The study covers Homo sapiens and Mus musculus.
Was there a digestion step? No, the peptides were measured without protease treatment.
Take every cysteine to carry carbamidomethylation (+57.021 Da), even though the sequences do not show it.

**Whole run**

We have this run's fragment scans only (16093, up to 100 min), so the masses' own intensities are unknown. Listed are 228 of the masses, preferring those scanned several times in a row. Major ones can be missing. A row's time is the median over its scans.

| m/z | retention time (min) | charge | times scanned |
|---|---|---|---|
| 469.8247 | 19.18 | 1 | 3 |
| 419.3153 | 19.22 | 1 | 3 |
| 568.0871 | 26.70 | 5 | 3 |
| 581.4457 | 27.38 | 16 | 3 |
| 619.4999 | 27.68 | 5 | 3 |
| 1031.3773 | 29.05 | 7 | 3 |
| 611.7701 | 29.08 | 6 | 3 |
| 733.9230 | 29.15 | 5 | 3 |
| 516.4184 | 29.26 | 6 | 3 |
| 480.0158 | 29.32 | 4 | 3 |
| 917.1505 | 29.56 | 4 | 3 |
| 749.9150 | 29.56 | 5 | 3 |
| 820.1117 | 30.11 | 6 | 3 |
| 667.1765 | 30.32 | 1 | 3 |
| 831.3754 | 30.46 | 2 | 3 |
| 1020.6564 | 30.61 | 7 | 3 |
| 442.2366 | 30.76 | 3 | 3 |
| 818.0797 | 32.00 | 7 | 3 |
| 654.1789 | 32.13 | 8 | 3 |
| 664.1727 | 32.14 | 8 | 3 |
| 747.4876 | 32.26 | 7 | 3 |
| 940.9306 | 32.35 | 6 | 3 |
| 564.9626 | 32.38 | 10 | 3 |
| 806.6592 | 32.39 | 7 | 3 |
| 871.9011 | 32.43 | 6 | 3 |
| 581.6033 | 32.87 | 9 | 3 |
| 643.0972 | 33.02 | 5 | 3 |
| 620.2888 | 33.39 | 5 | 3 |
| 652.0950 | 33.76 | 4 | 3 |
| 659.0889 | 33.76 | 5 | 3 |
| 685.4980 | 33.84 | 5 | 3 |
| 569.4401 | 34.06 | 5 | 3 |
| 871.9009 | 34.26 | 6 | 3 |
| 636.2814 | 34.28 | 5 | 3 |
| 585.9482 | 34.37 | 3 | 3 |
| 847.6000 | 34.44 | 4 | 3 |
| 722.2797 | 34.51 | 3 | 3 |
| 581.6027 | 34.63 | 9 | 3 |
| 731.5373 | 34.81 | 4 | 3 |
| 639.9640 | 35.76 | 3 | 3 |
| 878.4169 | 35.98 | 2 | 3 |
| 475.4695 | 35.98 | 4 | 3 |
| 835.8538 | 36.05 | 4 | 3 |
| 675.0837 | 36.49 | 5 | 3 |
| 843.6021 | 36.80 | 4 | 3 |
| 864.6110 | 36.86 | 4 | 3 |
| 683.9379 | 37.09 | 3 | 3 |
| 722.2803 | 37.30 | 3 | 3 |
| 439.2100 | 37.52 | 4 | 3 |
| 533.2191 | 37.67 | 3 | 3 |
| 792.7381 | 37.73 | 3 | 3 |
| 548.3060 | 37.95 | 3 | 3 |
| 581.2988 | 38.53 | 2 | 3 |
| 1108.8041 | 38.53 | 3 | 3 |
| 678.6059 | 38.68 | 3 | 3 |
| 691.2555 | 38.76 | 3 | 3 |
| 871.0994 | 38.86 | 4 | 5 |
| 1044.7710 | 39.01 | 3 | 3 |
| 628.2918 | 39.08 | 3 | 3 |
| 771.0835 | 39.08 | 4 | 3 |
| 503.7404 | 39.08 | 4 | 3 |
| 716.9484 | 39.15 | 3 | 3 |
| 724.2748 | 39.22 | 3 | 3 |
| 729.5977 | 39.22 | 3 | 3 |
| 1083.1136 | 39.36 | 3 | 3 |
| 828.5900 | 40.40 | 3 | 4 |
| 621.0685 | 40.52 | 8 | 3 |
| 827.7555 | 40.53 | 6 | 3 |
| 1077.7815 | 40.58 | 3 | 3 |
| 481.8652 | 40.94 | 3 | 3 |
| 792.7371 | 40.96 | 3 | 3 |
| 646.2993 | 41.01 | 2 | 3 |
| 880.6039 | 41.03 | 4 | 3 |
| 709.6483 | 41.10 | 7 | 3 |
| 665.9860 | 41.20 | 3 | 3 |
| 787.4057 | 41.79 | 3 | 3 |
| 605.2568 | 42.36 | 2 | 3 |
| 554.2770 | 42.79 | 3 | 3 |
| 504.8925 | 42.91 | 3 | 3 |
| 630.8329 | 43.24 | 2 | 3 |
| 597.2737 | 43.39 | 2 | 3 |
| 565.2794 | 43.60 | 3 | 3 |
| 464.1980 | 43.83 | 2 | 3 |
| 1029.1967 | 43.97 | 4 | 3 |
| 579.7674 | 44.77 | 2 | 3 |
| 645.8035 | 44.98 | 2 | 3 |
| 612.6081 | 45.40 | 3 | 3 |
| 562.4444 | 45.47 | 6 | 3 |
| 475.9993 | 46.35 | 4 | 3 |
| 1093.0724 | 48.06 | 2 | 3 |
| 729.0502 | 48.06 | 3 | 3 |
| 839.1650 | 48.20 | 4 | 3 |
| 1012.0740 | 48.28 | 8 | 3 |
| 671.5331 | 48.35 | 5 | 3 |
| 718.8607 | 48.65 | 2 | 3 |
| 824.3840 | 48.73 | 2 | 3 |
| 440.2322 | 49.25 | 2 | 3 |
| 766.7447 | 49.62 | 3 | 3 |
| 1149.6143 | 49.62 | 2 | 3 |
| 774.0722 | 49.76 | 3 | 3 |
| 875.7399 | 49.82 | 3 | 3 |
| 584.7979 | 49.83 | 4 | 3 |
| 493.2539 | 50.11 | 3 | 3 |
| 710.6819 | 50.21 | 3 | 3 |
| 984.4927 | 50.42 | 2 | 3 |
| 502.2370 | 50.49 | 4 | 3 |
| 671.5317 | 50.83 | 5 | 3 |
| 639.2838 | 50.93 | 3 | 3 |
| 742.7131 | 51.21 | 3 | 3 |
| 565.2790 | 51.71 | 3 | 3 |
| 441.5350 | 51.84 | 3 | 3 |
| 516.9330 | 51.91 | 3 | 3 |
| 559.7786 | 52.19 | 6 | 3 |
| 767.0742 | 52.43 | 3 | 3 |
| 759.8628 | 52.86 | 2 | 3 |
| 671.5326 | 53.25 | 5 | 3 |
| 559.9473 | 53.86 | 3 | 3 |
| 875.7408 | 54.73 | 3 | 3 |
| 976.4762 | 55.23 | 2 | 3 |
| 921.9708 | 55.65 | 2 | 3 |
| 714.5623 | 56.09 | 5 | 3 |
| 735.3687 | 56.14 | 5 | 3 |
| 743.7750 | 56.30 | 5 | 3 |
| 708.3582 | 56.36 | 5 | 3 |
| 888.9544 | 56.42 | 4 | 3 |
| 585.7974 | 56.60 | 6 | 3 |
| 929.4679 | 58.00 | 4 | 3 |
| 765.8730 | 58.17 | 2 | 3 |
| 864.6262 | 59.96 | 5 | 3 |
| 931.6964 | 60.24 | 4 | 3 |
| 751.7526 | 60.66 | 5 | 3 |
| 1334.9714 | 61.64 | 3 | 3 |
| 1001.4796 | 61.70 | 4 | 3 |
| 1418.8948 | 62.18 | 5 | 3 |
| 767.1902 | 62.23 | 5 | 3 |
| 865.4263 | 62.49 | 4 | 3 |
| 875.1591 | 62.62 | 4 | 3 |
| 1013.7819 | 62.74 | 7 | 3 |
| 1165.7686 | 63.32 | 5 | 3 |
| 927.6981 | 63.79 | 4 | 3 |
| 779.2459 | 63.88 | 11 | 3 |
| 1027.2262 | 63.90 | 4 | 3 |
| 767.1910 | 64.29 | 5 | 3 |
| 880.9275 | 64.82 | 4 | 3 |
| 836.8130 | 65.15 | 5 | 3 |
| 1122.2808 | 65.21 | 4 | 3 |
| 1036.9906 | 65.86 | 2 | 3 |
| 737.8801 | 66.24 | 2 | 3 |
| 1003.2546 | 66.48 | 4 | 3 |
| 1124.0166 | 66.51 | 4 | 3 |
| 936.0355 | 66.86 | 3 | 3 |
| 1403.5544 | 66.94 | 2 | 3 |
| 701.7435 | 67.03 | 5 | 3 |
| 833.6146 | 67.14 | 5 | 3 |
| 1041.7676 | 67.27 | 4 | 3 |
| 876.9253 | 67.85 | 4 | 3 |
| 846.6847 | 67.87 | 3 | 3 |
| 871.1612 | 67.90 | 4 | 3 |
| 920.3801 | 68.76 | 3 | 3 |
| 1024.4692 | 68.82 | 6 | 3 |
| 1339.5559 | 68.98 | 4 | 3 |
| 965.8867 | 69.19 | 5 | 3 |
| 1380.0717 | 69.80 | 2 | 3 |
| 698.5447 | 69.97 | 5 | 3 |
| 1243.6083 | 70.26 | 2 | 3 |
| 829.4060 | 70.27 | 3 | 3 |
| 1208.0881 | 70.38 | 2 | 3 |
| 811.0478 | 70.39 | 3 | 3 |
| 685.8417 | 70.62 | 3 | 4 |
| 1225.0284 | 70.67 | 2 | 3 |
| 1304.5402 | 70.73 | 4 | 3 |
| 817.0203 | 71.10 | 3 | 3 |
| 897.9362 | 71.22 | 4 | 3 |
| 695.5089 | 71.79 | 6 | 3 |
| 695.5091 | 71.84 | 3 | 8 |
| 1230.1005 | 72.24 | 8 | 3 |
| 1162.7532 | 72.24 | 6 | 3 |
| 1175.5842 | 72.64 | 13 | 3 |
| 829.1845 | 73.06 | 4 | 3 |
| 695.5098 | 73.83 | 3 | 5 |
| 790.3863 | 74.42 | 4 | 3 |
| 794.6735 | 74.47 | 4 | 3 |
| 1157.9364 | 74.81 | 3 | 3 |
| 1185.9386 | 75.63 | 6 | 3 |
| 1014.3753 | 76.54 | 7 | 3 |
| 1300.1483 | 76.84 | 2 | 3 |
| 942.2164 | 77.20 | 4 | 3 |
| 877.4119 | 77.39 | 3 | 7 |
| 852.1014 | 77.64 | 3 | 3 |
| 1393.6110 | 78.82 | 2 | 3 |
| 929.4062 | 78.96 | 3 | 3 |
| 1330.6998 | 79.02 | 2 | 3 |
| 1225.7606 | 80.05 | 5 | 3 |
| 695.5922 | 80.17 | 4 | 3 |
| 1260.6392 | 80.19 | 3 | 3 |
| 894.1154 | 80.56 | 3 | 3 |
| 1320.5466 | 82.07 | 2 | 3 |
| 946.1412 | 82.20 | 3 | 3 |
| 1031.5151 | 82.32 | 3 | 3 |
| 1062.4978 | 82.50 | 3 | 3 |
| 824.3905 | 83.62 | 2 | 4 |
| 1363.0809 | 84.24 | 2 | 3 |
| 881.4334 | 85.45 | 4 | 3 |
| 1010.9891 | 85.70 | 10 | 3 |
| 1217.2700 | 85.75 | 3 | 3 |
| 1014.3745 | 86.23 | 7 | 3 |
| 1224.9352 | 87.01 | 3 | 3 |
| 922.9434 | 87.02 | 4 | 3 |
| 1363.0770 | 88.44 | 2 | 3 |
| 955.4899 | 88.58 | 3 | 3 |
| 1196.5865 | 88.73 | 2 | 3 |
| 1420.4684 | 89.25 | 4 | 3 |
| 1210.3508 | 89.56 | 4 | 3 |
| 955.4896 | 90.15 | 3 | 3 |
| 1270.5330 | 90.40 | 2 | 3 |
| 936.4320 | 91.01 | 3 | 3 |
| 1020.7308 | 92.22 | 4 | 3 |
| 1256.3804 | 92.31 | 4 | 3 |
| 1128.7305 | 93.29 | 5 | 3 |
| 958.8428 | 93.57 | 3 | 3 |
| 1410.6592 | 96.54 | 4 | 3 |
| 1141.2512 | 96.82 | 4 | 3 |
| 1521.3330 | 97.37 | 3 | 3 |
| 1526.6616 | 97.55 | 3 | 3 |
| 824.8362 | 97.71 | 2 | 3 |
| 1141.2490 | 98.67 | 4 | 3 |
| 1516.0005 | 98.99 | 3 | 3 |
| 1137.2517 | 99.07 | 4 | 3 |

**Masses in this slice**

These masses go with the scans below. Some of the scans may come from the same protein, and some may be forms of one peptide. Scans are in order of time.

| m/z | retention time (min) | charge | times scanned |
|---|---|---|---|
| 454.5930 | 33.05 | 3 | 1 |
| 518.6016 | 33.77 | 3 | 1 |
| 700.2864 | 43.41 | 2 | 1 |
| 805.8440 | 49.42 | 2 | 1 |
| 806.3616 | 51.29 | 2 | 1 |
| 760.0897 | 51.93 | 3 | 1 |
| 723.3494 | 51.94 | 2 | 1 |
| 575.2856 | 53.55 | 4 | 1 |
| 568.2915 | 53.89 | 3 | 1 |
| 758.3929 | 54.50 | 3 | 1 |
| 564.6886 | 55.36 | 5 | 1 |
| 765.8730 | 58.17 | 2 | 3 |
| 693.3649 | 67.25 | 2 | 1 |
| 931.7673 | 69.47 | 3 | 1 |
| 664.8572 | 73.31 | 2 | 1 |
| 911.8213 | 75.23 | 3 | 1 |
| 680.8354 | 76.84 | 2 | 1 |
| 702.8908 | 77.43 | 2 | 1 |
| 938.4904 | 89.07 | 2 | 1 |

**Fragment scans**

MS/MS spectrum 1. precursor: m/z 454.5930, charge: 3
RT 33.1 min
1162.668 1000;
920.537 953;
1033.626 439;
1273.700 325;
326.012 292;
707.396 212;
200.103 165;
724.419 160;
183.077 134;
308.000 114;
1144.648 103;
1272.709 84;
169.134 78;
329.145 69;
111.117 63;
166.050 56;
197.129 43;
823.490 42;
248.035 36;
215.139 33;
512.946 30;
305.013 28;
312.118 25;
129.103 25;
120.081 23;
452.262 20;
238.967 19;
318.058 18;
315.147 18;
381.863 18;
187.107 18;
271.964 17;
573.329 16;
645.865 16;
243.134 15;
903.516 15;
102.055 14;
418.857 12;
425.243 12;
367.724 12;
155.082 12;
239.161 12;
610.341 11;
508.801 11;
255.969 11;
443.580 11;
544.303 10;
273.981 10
Peaks accounted for: y2 +AP (187.11) | y7 (724.42) | y8 +V (823.49) | y9 +P (920.54) | y10 +L (1033.63) | y11 +E (1162.67) | y12++ +Q (645.87) | b2 +AQ (200.10) | b3 +E (329.15) | y6-NH3 (610.34) | y7-NH3 (707.40) | y9-NH3 (903.52) | y9-NH3++ (452.26) | y10-NH3++ (508.80) | y11-H2O (1144.65) | y11-NH3++ (573.33) | y12-H2O (1272.71) | y12-NH3 (1273.70) | b2-NH3 (183.08) | b3-NH3 (312.12) | int(PG) (155.08) | int(PV-CO) (169.13) | int(PV) (197.13) | int(EL-CO) (215.14) | int(EL) (243.13) | imm. E (102.06)
Proposed sequence: AQELPVPGRARAP - 99%
Source protein: Receptor-type tyrosine-protein phosphatase-like N (Ptprn, Q60673, Mus musculus)

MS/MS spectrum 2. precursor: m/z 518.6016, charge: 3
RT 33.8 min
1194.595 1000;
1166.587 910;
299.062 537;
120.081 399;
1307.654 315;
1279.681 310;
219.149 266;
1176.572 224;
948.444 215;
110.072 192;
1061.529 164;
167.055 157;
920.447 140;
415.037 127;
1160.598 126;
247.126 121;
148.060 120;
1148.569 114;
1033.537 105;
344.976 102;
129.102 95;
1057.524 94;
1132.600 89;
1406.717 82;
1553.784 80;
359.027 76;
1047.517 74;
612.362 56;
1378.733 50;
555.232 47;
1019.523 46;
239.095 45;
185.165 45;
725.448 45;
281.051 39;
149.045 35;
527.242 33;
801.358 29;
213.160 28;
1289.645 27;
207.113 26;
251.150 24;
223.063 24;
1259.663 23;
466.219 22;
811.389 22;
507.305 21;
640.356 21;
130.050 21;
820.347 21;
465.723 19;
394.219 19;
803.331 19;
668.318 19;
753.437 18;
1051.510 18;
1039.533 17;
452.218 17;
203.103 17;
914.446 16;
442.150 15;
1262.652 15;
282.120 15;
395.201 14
Peaks accounted for: y1 +E (148.06) | y2 +V (247.13) | y7 (801.36) | y8 +L (914.45) | y9 +H (1051.51) | b5 (640.36) | b6 +L (753.44) | b9 +CGS (1057.52) | b10 +H (1194.60) | b11 +L (1307.65) | b12 +V (1406.72) | y1-H2O (130.05) | b9-H2O (1039.53) | b10-H2O (1176.57) | b11-H2O (1289.65) | a2 (219.15) | a5 (612.36) | a6 (725.45) | a10 (1166.59) | a11 (1279.68) | a12 (1378.73) | p (1553.78) | int(LV-CO) (185.17) | int(LV) (213.16) | int(HL) (251.15) | int(GSH) (282.12) | int(KQH) (394.22) | int(GSHL) (395.20) | int(CGSH) (442.15) | int(KQHL) (507.31) | imm. H (110.07) | imm. F (120.08)
Proposed sequence: FVKQHLCGSHLVE - 99%
Source protein: Insulin-2 (Ins2, P01326, Mus musculus)

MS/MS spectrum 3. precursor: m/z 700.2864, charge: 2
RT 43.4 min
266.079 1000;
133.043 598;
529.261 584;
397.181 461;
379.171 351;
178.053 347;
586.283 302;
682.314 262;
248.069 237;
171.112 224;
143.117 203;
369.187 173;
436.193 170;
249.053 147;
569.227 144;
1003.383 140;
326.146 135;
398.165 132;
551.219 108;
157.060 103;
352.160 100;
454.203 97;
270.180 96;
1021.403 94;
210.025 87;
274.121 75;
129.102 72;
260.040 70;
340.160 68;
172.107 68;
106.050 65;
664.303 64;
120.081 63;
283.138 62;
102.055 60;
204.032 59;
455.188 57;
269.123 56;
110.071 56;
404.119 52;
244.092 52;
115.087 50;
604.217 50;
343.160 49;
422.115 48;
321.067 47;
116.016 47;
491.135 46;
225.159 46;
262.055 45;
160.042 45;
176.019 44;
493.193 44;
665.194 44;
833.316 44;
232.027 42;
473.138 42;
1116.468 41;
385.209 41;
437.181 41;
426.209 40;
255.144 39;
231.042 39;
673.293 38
Peaks accounted for: y1 +S (106.05) | y2 +C (266.08) | b2 +GI (171.11) | b3 +V (270.18) | b4 +D (385.21) | b6 +QC (673.29) | b7 +C (833.32) | b9 +TS (1021.40) | y2-H2O (248.07) | b9-H2O (1003.38) | b10-H2O (1116.47) | a2 (143.12) | int(VDQ) (343.16) | int(DQC) (404.12) | int(CCT) (422.12) | imm. C(cam) (133.04)
Proposed sequence: GIVDQCCTSICS - 99%
Source protein: Insulin-2 (Ins2, P01326, Mus musculus) (or a close relative)

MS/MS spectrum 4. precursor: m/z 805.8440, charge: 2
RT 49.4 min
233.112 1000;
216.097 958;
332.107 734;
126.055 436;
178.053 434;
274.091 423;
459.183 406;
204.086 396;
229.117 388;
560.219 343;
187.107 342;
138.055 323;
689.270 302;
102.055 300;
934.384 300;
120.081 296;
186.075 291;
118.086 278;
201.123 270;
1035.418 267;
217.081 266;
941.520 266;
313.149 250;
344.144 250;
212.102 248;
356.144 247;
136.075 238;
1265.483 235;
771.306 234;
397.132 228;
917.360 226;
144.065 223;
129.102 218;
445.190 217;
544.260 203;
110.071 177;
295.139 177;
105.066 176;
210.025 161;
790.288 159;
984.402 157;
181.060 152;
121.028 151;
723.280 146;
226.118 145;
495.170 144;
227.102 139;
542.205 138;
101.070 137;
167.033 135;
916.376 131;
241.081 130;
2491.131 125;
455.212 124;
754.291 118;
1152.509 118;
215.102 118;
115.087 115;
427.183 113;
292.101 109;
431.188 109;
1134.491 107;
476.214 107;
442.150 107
Peaks accounted for: y1 +V (118.09) | y2 +D (233.11) | y10 (1152.51) | b2 +SQ (216.10) | b4 +EN (459.18) | b8 (934.38) | b11 +SED (1265.48) | y2-H2O (215.10) | y10-H2O (1134.49) | b4-NH3 (442.15) | b7-NH3 (754.29) | b8-H2O (916.38) | b8-NH3 (917.36) | a4 (431.19) | int(PNT-H2O) (295.14) | int(PNT) (313.15) | int(SED) (332.11) | int(DLD) (344.14) | int(SEDL) (445.19) | int(PNTY) (476.21) | int(YSED) (495.17) | imm. Q (101.07) | imm. E (102.06) | imm. Y (136.08)
Proposed sequence: SQENPNTYSEDLDV - 99%
Source protein: Proenkephalin-B (Pdyn, O35417, Mus musculus)

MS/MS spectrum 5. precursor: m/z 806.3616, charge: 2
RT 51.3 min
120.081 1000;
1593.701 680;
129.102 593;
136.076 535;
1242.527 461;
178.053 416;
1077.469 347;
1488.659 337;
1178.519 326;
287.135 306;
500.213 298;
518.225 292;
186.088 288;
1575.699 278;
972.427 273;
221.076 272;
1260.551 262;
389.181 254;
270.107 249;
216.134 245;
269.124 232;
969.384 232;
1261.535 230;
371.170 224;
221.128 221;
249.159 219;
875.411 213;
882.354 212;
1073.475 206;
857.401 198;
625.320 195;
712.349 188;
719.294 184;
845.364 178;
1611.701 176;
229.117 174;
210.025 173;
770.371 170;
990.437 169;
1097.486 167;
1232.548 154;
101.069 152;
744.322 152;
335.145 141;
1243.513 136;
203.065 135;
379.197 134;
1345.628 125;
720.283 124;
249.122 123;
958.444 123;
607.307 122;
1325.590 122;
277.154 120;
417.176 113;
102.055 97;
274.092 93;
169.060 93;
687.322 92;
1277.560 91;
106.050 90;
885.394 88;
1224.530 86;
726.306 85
Peaks accounted for: y1 +S (106.05) | y2 +D (221.08) | y5 +KYL (625.32) | y6 +S (712.35) | y7 +Y (875.41) | y8 +D (990.44) | y9 +S (1077.47) | y10 +T (1178.52) | y11 +F (1325.59) | b2 +QG (186.09) | b3 +T (287.14) | y2-H2O (203.07) | y5-H2O (607.31) | y7-H2O (857.40) | y8-H2O (972.43) | b2-NH3 (169.06) | b3-H2O (269.12) | b3-NH3 (270.11) | b4-NH3 (417.18) | b5-NH3 (518.23) | b7-H2O (719.29) | b7-NH3 (720.28) | b8-H2O (882.35) | b9-H2O (969.38) | b10-H2O (1097.49) | b11-H2O (1260.55) | b11-NH3 (1261.54) | b12-H2O++ (687.32) | b13-H2O (1488.66) | a1 (101.07) | p (1611.70) | int(SK) (216.13) | int(TF-CO) (221.13) | int(LD) (229.12) | int(TF) (249.12) | int(YL-CO) (249.16) | int(YL) (277.15) | int(YSK) (379.20) | imm. F (120.08) | imm. Y (136.08)
Proposed sequence: QGTFTSDYSKYLDS - 99%
Source protein: Pro-glucagon (Gcg, P55095, Mus musculus)

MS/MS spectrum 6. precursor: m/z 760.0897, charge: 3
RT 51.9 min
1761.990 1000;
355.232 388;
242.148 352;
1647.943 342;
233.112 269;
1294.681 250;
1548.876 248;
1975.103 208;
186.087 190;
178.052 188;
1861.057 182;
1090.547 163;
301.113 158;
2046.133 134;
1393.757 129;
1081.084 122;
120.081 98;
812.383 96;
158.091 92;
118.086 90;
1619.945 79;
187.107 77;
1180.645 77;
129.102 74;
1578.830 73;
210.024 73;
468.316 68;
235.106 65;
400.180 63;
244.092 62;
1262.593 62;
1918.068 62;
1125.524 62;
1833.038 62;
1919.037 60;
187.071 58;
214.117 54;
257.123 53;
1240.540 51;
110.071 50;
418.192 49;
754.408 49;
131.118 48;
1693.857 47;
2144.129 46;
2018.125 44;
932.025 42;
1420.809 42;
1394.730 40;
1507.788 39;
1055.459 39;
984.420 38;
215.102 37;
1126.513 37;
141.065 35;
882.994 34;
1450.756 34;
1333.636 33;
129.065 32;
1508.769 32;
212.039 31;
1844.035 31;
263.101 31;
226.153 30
Peaks accounted for: y1 +V (118.09) | y2 +D (233.11) | y5 +GGA (418.19) | b2 +LQ (242.15) | b3 +L (355.23) | b4 +L (468.32) | b13 (1420.81) | b15 +GA (1548.88) | b16 +V (1647.94) | b17 +N (1761.99) | b18 +V (1861.06) | b19 +G (1918.07) | b20 +G (1975.10) | b21 +A (2046.13) | b22++ +D (1081.08) | y2-H2O (215.10) | y5-H2O (400.18) | b18-NH3 (1844.04) | b22-NH3 (2144.13) | a16 (1619.95) | a18 (1833.04) | a21 (2018.13) | p-NH3+++ (754.41) | int(GA) (129.07) | int(EG) (187.07) | int(VN) (214.12) | int(PK) (226.15) | int(GAD) (244.09) | int(GGAD) (301.11)
Proposed sequence: LQLLPKGTGRNLEGAVNVGGADV - 99%
Source protein: Receptor-type tyrosine-protein phosphatase-like N (Ptprn, Q60673, Mus musculus)
Likely co-fragmented peptide: NAAGDPNRESLDFL, charge 2, m/z 759.86; its peaks: b2 (186.09) | b3 (257.12) | y9 (1090.55) | b11 (1125.52) | b12 (1240.54) | y11 (1262.59) | y12 (1333.64)

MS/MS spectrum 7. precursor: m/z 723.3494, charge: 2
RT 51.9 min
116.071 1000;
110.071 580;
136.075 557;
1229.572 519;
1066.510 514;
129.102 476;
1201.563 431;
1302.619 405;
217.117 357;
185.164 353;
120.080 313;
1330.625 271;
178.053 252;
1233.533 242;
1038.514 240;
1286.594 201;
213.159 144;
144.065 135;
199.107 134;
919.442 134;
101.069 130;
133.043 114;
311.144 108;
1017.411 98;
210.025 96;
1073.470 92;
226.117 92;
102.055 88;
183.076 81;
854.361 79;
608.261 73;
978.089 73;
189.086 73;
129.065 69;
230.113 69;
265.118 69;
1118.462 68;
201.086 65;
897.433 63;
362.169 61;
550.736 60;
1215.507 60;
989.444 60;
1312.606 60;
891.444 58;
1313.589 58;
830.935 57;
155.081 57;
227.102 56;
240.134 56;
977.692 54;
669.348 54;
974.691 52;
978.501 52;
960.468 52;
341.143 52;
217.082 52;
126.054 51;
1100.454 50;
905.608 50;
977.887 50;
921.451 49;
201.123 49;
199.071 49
Peaks accounted for: y1 +P (116.07) | y2 +T (217.12) | y10 (1233.53) | b2 +LV (213.16) | b8 (919.44) | b9 +F (1066.51) | b10 +Y (1229.57) | b11 +T (1330.63) | y2-H2O (199.11) | y3-H2O (362.17) | y10-H2O++ (608.26) | b11-H2O (1312.61) | b11-NH3 (1313.59) | a2 (185.16) | a8 (891.44) | a9 (1038.51) | a10 (1201.56) | a11 (1302.62) | int(YT) (265.12) | imm. E (102.06) | imm. F (120.08) | imm. C(cam) (133.04) | imm. Y (136.08)
Proposed sequence: LVCGERGFFYTP - 99%
Source protein: Insulin-2 (Ins2, P01326, Mus musculus) (or a close relative)

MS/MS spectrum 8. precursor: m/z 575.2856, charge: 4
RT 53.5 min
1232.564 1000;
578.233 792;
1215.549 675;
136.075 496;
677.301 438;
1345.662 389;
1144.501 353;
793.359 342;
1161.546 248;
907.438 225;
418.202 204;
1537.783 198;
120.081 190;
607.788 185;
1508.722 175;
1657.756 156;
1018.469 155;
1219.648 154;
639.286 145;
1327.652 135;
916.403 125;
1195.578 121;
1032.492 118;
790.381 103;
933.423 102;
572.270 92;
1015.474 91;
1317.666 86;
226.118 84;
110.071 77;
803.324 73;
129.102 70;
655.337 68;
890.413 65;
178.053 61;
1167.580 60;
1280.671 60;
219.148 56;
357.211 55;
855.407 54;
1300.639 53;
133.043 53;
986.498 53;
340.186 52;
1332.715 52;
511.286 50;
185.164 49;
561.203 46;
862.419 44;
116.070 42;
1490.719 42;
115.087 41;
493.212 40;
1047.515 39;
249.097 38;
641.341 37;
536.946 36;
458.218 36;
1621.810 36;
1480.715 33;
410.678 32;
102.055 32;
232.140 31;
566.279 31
Peaks accounted for: y2 +RG (232.14) | y4 +GE (418.20) | y5 +C (578.23) | y6 +V (677.30) | y7 +L (790.38) | b7++ (410.68) | b8 +L (933.42) | b9 +V (1032.49) | b10 +E (1161.55) | b12 +AL (1345.66) | b13 +Y (1508.72) | b14 +L (1621.81) | y5-NH3 (561.20) | b2-NH3 (249.10) | b7-NH3 (803.32) | b8-NH3 (916.40) | b8-H2O++ (458.22) | b9-NH3 (1015.47) | b10-H2O++ (572.27) | b11-NH3 (1215.55) | b11-H2O++ (607.79) | b12-H2O (1327.65) | b13-H2O (1490.72) | a12 (1317.67) | a13 (1480.72) | imm. E (102.06) | imm. H (110.07) | imm. C(cam) (133.04) | imm. Y (136.08)
Proposed sequence: QHLCGSHLVEALYLVCGERG - 99%
Source protein: Insulin-2 (Ins2, P01326, Mus musculus) (or a close relative)

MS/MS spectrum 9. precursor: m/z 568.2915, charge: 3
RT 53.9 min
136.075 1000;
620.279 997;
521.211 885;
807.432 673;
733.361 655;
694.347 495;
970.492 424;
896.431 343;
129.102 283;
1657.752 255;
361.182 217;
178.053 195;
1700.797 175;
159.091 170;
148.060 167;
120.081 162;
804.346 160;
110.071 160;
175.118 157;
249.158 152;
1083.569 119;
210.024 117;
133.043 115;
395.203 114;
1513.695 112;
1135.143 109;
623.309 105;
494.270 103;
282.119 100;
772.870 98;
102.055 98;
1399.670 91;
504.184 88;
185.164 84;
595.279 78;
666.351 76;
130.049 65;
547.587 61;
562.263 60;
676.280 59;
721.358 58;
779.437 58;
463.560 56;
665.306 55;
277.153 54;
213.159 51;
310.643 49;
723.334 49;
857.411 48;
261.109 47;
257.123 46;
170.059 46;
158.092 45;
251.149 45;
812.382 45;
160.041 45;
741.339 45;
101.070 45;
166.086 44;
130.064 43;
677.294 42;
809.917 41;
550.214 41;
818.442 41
Peaks accounted for: y1 +R (175.12) | y3 +GE (361.18) | y4 +C (521.21) | y4++ (261.11) | y5 +V (620.28) | y5++ (310.64) | y6 +L (733.36) | y7 +Y (896.43) | b3 +GSH (282.12) | b4 +L (395.20) | b5 +V (494.27) | b6 +E (623.31) | b7 +A (694.35) | b8 +L (807.43) | b9 +Y (970.49) | b10 +L (1083.57) | y1-NH3 (158.09) | y4-NH3 (504.18) | a7 (666.35) | a8 (779.44) | int(LV-CO) (185.16) | int(LV) (213.16) | int(LY-CO) (249.16) | int(HL) (251.15) | int(LY) (277.15) | imm. E (102.06) | imm. H (110.07) | imm. C(cam) (133.04) | imm. Y (136.08)
Proposed sequence: GSHLVEALYLVCGER - 99%
Source protein: Insulin-2 (Ins2, P01326, Mus musculus) (or a close relative)

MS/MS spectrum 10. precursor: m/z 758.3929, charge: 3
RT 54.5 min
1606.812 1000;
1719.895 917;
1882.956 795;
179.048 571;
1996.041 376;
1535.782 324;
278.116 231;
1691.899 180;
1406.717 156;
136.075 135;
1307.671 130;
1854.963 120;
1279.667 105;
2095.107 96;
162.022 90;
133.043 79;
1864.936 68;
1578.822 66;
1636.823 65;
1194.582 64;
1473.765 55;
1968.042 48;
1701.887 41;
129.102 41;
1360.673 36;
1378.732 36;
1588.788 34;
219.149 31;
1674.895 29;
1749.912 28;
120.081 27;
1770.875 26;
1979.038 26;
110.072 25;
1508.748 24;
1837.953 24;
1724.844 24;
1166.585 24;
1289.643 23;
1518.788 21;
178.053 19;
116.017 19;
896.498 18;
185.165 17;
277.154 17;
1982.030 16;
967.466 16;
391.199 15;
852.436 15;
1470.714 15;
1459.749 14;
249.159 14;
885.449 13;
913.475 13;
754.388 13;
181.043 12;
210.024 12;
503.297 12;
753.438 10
Relative to scan 2, this peptide measures about 719.37 Da heavier. Shared peaks include scan 2's b6, b10 and b11. Shifted by that mass: that scan's y9 to 1770.88 (y15 here).
Peaks accounted for: y1 +C (179.05) | y2 +V (278.12) | y3 +L (391.20) | y15 (1770.88) | b4 (503.30) | b6 +HL (753.44) | b7 +C (913.48) | b10 +GSH (1194.58) | b11 +L (1307.67) | b13 +VE (1535.78) | b14 +A (1606.81) | b15 +L (1719.90) | b16 +Y (1882.96) | b17 +L (1996.04) | b18 +V (2095.11) | b11-H2O (1289.64) | b14-H2O (1588.79) | b15-H2O (1701.89) | b16-H2O (1864.94) | a2 (219.15) | a10 (1166.59) | a11 (1279.67) | a14 (1578.82) | a15 (1691.90) | a16 (1854.96) | a17 (1968.04) | int(LY-CO) (249.16) | int(LY) (277.15) | imm. H (110.07) | imm. F (120.08) | imm. C(cam) (133.04) | imm. Y (136.08)
Proposed sequence: FVKQHLCGSHLVEALYLVC - 99%
Source protein: Insulin-2 (Ins2, P01326, Mus musculus)

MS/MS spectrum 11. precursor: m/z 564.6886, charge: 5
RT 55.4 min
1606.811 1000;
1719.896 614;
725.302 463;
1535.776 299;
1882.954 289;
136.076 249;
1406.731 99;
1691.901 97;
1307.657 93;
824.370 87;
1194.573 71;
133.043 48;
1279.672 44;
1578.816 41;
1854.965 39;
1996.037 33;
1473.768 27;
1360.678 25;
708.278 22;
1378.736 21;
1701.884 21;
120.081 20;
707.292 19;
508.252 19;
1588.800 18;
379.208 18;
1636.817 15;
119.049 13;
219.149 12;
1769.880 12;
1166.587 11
Compared with scan 10, the neutral mass is about 546.25 Da heavier. Recurring here: that scan's b10, b11, b13, b14, b15, b16 and b17. Shifted by that mass: scan 10's y1 to 725.30 (y6 here), y2 to 824.37 (y7 here).
Peaks accounted for: y3 +RGF (379.21) | y4 +E (508.25) | y6 +CG (725.30) | y7 +V (824.37) | b10 (1194.57) | b11 +L (1307.66) | b12 +V (1406.73) | b13 +E (1535.78) | b14 +A (1606.81) | b15 +L (1719.90) | b16 +Y (1882.95) | b17 +L (1996.04) | y6-H2O (707.29) | y6-NH3 (708.28) | b14-H2O (1588.80) | b15-H2O (1701.88) | a2 (219.15) | a10 (1166.59) | a11 (1279.67) | a12 (1378.74) | a14 (1578.82) | a15 (1691.90) | a16 (1854.97) | imm. F (120.08) | imm. C(cam) (133.04) | imm. Y (136.08)
Proposed sequence: FVKQHLCGSHLVEALYLVCGERGF - 90%
Source protein: Insulin-2 (Ins2, P01326, Mus musculus)

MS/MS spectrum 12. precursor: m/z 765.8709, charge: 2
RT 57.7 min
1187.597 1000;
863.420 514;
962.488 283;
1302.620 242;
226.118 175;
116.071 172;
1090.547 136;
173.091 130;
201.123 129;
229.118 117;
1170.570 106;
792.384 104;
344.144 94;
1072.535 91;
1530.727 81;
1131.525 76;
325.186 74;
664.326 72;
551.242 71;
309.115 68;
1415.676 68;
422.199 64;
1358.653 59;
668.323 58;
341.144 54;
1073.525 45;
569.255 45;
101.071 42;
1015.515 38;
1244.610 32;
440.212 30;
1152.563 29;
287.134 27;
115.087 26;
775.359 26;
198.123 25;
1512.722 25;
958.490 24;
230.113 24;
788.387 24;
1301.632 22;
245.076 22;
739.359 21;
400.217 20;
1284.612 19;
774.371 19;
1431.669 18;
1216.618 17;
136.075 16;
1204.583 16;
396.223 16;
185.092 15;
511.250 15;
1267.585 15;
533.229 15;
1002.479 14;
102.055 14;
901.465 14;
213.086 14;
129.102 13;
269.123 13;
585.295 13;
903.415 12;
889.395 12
Peaks accounted for: y1 +P (116.07) | y2 +G (173.09) | b2 +LS (201.12) | b4 +AQ (400.22) | b10 (1002.48) | b11 +E (1131.53) | b13 +NL (1358.65) | b14 +G (1415.68) | y6-NH3 (569.26) | b5-H2O (511.25) | p (1530.73) | imm. Q (101.07) | imm. E (102.06)
Proposed sequence: LSAQESVETGENLGP - 90%
Source protein: Dynein axonemal heavy chain 2 (Dnah2, P0C6F1, Mus musculus)
Likely co-fragmented peptide: DPNLEVADPSVLFD, charge 2, m/z 765.87; its peaks: b2 (213.09) | b4 (440.21) | b6 (668.32) | b7 (739.36) | y7 (792.38) | y8 (863.42) | y9 (962.49)

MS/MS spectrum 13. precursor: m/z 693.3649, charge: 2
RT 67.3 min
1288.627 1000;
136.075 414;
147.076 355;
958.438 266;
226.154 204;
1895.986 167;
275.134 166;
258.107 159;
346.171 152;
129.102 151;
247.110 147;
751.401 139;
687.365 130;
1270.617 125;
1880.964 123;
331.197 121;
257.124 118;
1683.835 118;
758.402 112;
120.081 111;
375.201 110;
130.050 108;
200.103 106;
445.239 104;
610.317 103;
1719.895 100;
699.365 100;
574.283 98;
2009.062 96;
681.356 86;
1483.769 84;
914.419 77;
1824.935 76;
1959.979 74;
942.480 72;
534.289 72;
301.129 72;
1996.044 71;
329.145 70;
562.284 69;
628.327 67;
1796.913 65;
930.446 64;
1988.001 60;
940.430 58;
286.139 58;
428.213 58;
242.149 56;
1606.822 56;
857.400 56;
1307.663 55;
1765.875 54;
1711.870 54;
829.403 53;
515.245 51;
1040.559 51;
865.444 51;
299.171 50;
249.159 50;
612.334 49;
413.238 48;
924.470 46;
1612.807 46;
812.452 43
Peaks accounted for: y1 +Q (147.08) | y2 +Q (275.13) | y3 +A (346.17) | y4 +V (445.24) | y5 +E (574.28) | y6 +L (687.37) | y7 +A (758.40) | b3 +GDL (286.14) | b5 +QT (515.25) | b6 +L (628.33) | b7 +A (699.37) | b8 +L (812.45) | b10 +EV (1040.56) | y1-NH3 (130.05) | y2-H2O (257.12) | y2-NH3 (258.11) | y3-NH3 (329.15) | y4-NH3 (428.21) | b6-H2O (610.32) | b7-H2O (681.36) | b9-NH3 (924.47) | int(VAQ) (299.17) | int(ALEV) (413.24)
Proposed sequence: GDLQTLALEVAQQ - 99%
Source protein: Insulin-2 (Ins2, P01326, Mus musculus)

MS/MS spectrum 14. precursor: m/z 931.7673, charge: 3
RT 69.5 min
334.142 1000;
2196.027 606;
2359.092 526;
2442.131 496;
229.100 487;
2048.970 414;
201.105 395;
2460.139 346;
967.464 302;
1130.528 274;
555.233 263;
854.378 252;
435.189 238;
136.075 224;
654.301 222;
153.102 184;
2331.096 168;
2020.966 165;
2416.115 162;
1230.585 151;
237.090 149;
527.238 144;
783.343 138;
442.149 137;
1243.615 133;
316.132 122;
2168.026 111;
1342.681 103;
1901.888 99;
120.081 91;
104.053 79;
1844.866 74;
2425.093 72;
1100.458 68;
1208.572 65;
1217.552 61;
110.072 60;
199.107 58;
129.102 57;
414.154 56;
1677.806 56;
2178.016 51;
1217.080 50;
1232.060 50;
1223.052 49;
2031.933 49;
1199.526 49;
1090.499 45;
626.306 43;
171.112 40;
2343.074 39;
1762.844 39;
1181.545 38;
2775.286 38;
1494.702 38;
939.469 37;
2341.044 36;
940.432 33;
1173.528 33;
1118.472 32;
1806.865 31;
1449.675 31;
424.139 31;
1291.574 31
Peaks accounted for: y2 +MS (237.09) | y3 +P (334.14) | y4 +T (435.19) | y11 (1291.57) | b4 (442.15) | b5 +L (555.23) | b6 +V (654.30) | b7 +E (783.34) | b8 +A (854.38) | b9 +L (967.46) | b10 +Y (1130.53) | b11 +L (1243.62) | b12 +V (1342.68) | b16 (1844.87) | b17 +G (1901.89) | b18 +F (2048.97) | b19 +F (2196.03) | b20 +Y (2359.09) | b21 +T (2460.14) | b21++ (1230.59) | y3-H2O (316.13) | b4-H2O (424.14) | b18-NH3 (2031.93) | b19-H2O (2178.02) | b21-H2O (2442.13) | a4 (414.15) | a5 (527.24) | a6 (626.31) | a9 (939.47) | a18 (2020.97) | a19 (2168.03) | a20 (2331.10) | int(TP-CO) (171.11) | int(TP) (199.11) | int(PM-CO) (201.11) | int(PM) (229.10) | imm. M (104.05) | imm. H (110.07) | imm. F (120.08) | imm. Y (136.08)
Proposed sequence: CGSHLVEALYLVCGERGFFYTPMS - 99%
Source protein: Insulin-2 (Ins2, P01326, Mus musculus)

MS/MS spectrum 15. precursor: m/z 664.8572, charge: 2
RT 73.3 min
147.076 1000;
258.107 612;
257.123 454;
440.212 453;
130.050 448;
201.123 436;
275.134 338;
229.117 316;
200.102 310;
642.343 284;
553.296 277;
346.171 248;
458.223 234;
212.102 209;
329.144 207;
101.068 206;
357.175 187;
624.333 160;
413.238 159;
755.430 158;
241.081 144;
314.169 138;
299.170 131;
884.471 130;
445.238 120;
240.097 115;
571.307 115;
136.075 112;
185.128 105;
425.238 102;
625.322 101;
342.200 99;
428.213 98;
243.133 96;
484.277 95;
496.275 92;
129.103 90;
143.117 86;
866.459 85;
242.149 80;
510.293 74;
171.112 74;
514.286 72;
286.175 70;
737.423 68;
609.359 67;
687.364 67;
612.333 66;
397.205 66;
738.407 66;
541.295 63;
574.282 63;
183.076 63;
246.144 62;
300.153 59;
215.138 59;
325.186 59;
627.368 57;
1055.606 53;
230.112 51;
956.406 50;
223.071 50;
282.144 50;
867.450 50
Against scan 13, this peptide measures about 57.02 Da lighter. Recurring here: that scan's y1, y2, y3, y4, y5 and y6. Moved by the same mass: scan 13's b3 to 229.12 (b2 here), b5 to 458.22 (b4 here), b6 to 571.31 (b5 here), b7 to 642.34 (b6 here), b8 to 755.43 (b7 here).
Peaks accounted for: y1 +Q (147.08) | y2 +Q (275.13) | y3 +A (346.17) | y4 +V (445.24) | y5 +E (574.28) | y6 +L (687.36) | b2 +DL (229.12) | b3 +Q (357.18) | b4 +T (458.22) | b5 +L (571.31) | b6 +A (642.34) | b7 +L (755.43) | b8 +E (884.47) | y1-NH3 (130.05) | y2-H2O (257.12) | y2-NH3 (258.11) | y3-NH3 (329.14) | y4-NH3 (428.21) | b4-H2O (440.21) | b5-H2O (553.30) | b6-H2O (624.33) | b6-NH3 (625.32) | b7-H2O (737.42) | b7-NH3 (738.41) | b8-H2O (866.46) | b8-NH3 (867.45) | a2 (201.12) | int(VA-CO) (143.12) | int(VA) (171.11) | int(LA) (185.13) | int(AQ) (200.10) | int(QT-H2O) (212.10) | int(TL) (215.14) | int(QT) (230.11) | int(LQ) (242.15) | int(LE) (243.13) | int(EVA-H2O) (282.14) | int(TLA) (286.18) | int(VAQ) (299.17) | int(EVA) (300.15) | int(ALE) (314.17) | int(LEV) (342.20) | int(ALEV) (413.24) | imm. Q (101.07)
Proposed sequence: DLQTLALEVAQQ - 99%
Source protein: Insulin-2 (Ins2, P01326, Mus musculus)

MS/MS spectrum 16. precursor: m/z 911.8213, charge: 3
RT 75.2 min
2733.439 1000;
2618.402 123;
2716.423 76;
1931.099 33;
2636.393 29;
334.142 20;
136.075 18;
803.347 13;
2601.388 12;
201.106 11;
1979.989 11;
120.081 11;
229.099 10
Peaks accounted for: y17 (1931.10) | b7 (803.35) | b17 (1979.99) | b23 (2618.40) | b23-NH3 (2601.39) | p (2733.44)
Proposed sequence: DRVSETDIQRLLHGVMEQLGIARP - 60%; something unlisted - 40%
Source protein: Neuroendocrine protein 7B2 (Scg5, P12961, Mus musculus), if the peptide is right

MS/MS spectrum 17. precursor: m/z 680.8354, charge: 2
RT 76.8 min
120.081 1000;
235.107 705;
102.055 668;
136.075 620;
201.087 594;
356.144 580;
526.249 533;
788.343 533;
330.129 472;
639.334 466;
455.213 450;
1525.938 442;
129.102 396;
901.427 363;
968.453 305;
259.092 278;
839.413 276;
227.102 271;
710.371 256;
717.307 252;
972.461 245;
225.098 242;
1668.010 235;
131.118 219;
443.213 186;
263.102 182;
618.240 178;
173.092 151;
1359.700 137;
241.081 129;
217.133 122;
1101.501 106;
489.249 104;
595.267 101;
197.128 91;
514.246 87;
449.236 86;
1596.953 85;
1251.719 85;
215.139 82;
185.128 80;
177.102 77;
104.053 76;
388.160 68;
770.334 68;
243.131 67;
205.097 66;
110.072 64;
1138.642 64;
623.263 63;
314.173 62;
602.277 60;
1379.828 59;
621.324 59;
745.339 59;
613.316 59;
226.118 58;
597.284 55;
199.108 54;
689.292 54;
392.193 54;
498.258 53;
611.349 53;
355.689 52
Peaks accounted for: y1 +L-(amid) (131.12) | b2 +DF (263.10) | b5 +PEE (618.24) | b6 +V (717.31) | b7 +A (788.34) | b8 +I (901.43) | b9 +A (972.46) | b10 +E (1101.50) | b7-H2O (770.33) | a2 (235.11) | int(IAE) (314.17) | int(AEE) (330.13) | int(PEE) (356.14) | int(IAEE) (443.21) | int(PEEV) (455.21) | int(PEEVA) (526.25) | int(PEEVAI) (639.33) | imm. E (102.06) | imm. F (120.08)
Proposed sequence: DFPEEVAIAEEL-(amid) - 99%
Source protein: Pro-glucagon (Gcg, P55095, Mus musculus)

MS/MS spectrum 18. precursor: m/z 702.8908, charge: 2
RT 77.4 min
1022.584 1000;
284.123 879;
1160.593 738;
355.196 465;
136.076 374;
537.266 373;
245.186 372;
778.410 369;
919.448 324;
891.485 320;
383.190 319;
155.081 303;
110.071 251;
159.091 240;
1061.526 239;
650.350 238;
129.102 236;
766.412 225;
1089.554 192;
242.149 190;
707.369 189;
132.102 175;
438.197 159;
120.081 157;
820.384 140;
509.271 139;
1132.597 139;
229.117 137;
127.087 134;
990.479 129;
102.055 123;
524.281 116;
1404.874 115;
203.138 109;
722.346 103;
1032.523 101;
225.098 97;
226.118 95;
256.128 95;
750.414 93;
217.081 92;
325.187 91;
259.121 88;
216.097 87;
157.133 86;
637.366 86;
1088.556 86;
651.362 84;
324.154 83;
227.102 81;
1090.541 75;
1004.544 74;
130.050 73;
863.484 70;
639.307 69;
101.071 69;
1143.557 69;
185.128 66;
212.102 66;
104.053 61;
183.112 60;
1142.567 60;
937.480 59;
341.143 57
Peaks accounted for: y1 +L (132.10) | y2 +L (245.19) | y10 (1022.58) | b2 +GP (155.08) | b3 +E (284.12) | b4 +V (383.19) | b8 (820.38) | b9 +V (919.45) | b10 +L (1032.52) | b11 +G (1089.55) | b12 +A (1160.59) | b12-NH3 (1143.56) | a2 (127.09) | a3 (256.13) | a4 (355.20) | a10 (1004.54) | a12 (1132.60) | int(AL-CO) (157.13) | int(AL) (185.13) | int(PE) (227.10) | int(EV) (229.12) | int(LGA) (242.15) | int(PPE) (324.15) | int(PEN) (341.14) | int(PPEN) (438.20) | int(PPENV) (537.27) | int(PPENVL) (650.35) | imm. E (102.06) | int(PPENVL) 13C (651.36) | b11 13C (1090.54)
Proposed sequence: GPEVPPENVLGALL - 99%
Source protein: ProSAAS (Pcsk1n, Q9QXV0, Mus musculus)

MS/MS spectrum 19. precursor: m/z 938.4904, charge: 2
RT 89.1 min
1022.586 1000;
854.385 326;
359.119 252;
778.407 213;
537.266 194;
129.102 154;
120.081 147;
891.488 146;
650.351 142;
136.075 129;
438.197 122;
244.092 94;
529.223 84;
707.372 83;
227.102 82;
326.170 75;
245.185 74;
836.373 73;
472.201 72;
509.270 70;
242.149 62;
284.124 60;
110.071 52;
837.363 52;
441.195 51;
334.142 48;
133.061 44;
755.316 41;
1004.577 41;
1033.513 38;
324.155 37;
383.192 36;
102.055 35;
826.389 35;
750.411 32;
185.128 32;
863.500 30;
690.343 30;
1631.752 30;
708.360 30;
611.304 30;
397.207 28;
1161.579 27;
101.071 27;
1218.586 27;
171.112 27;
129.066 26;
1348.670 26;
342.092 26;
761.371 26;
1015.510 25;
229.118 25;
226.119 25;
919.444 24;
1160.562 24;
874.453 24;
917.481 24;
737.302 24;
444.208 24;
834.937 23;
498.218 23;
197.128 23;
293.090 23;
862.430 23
Against scan 18, the neutral mass is about 471.20 Da heavier. Recurring here: scan 18's y2 and y10. Moved by the same mass: scan 18's b3 to 755.32 (b7 here), b4 to 854.39 (b8 here).
Peaks accounted for: y2 +LL (245.19) | y10 (1022.59) | b2 +DQ (244.09) | b3 +D (359.12) | b4 +L (472.20) | b5 +G (529.22) | b7 +PE (755.32) | b8 +V (854.39) | y10-H2O (1004.58) | b3-NH3 (342.09) | b7-H2O (737.30) | b8-H2O (836.37) | b8-NH3 (837.36) | a4 (444.21) | a8 (826.39) | int(GA) (129.07) | int(LG) (171.11) | int(AL) (185.13) | int(VP) (197.13) | int(PE) (227.10) | int(DL) (229.12) | int(LGA) (242.15) | int(GPE) (284.12) | int(PPE) (324.16) | int(PEV) (326.17) | int(DLGP) (383.19) | int(LGPE) (397.21) | int(PPEN) (438.20) | int(PPENV) (537.27) | int(PPENVL) (650.35) | imm. Q (101.07) | imm. E (102.06)
Proposed sequence: DQDLGPEVPPENVLGALL - 90%
Source protein: ProSAAS (Pcsk1n, Q9QXV0, Mus musculus)

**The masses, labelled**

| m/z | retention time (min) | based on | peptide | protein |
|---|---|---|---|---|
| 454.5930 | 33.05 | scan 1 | AQELPVPGRARAP | Ptprn |
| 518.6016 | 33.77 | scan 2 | FVKQHLCGSHLVE | Ins2 |
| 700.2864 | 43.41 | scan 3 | GIVDQCCTSICS | Ins2 (or a close relative) |
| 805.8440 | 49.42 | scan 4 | SQENPNTYSEDLDV | Pdyn |
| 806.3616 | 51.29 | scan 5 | QGTFTSDYSKYLDS | Gcg |
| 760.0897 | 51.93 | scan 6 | LQLLPKGTGRNLEGAVNVGGADV | Ptprn |
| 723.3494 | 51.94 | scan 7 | LVCGERGFFYTP | Ins2 (or a close relative) |
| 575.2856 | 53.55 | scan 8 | QHLCGSHLVEALYLVCGERG | Ins2 (or a close relative) |
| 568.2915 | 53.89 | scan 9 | GSHLVEALYLVCGER | Ins2 (or a close relative) |
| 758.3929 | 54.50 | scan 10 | FVKQHLCGSHLVEALYLVC | Ins2 |
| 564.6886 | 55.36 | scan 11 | FVKQHLCGSHLVEALYLVCGERGF | Ins2 |
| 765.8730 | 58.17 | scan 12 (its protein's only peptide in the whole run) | LSAQESVETGENLGP | Dnah2 (rests on one peptide) |
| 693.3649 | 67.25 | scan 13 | GDLQTLALEVAQQ | Ins2 |
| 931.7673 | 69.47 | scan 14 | CGSHLVEALYLVCGERGFFYTPMS | Ins2 |
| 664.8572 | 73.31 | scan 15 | DLQTLALEVAQQ | Ins2 |
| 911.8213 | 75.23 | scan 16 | DRVSETDIQRLLHGVMEQLGIARP (uncertain) | Scg5, if the peptide is right |
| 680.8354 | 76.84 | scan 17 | DFPEEVAIAEEL-(amid) | Gcg |
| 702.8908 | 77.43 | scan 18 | GPEVPPENVLGALL | Pcsk1n |
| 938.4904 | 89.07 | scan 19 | DQDLGPEVPPENVLGALL | Pcsk1n |

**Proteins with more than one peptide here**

- Scans 1 and 6: 2 peptides of Receptor-type tyrosine-protein phosphatase-like N (Ptprn, Q60673, Mus musculus). These scans cover residues 282-294 and 363-385 of its 979 residues.
- Scans 2, 3, 7, 8, 9, 10, 11, 13, 14 and 15: 10 peptides of Insulin-2 (Ins2, P01326, Mus musculus). These scans cover residues 25-54, 75-87 and 90-101 of its 110 residues. 4 of the peptides could also come from a close relative.
- Scans 5 and 17: 2 peptides of Pro-glucagon (Gcg, P55095, Mus musculus). These scans cover residues 55-68 and 131-142 of its 180 residues.
- Scans 18 and 19: 2 peptides of ProSAAS (Pcsk1n, Q9QXV0, Mus musculus). These scans cover residues 221-238 of its 258 residues.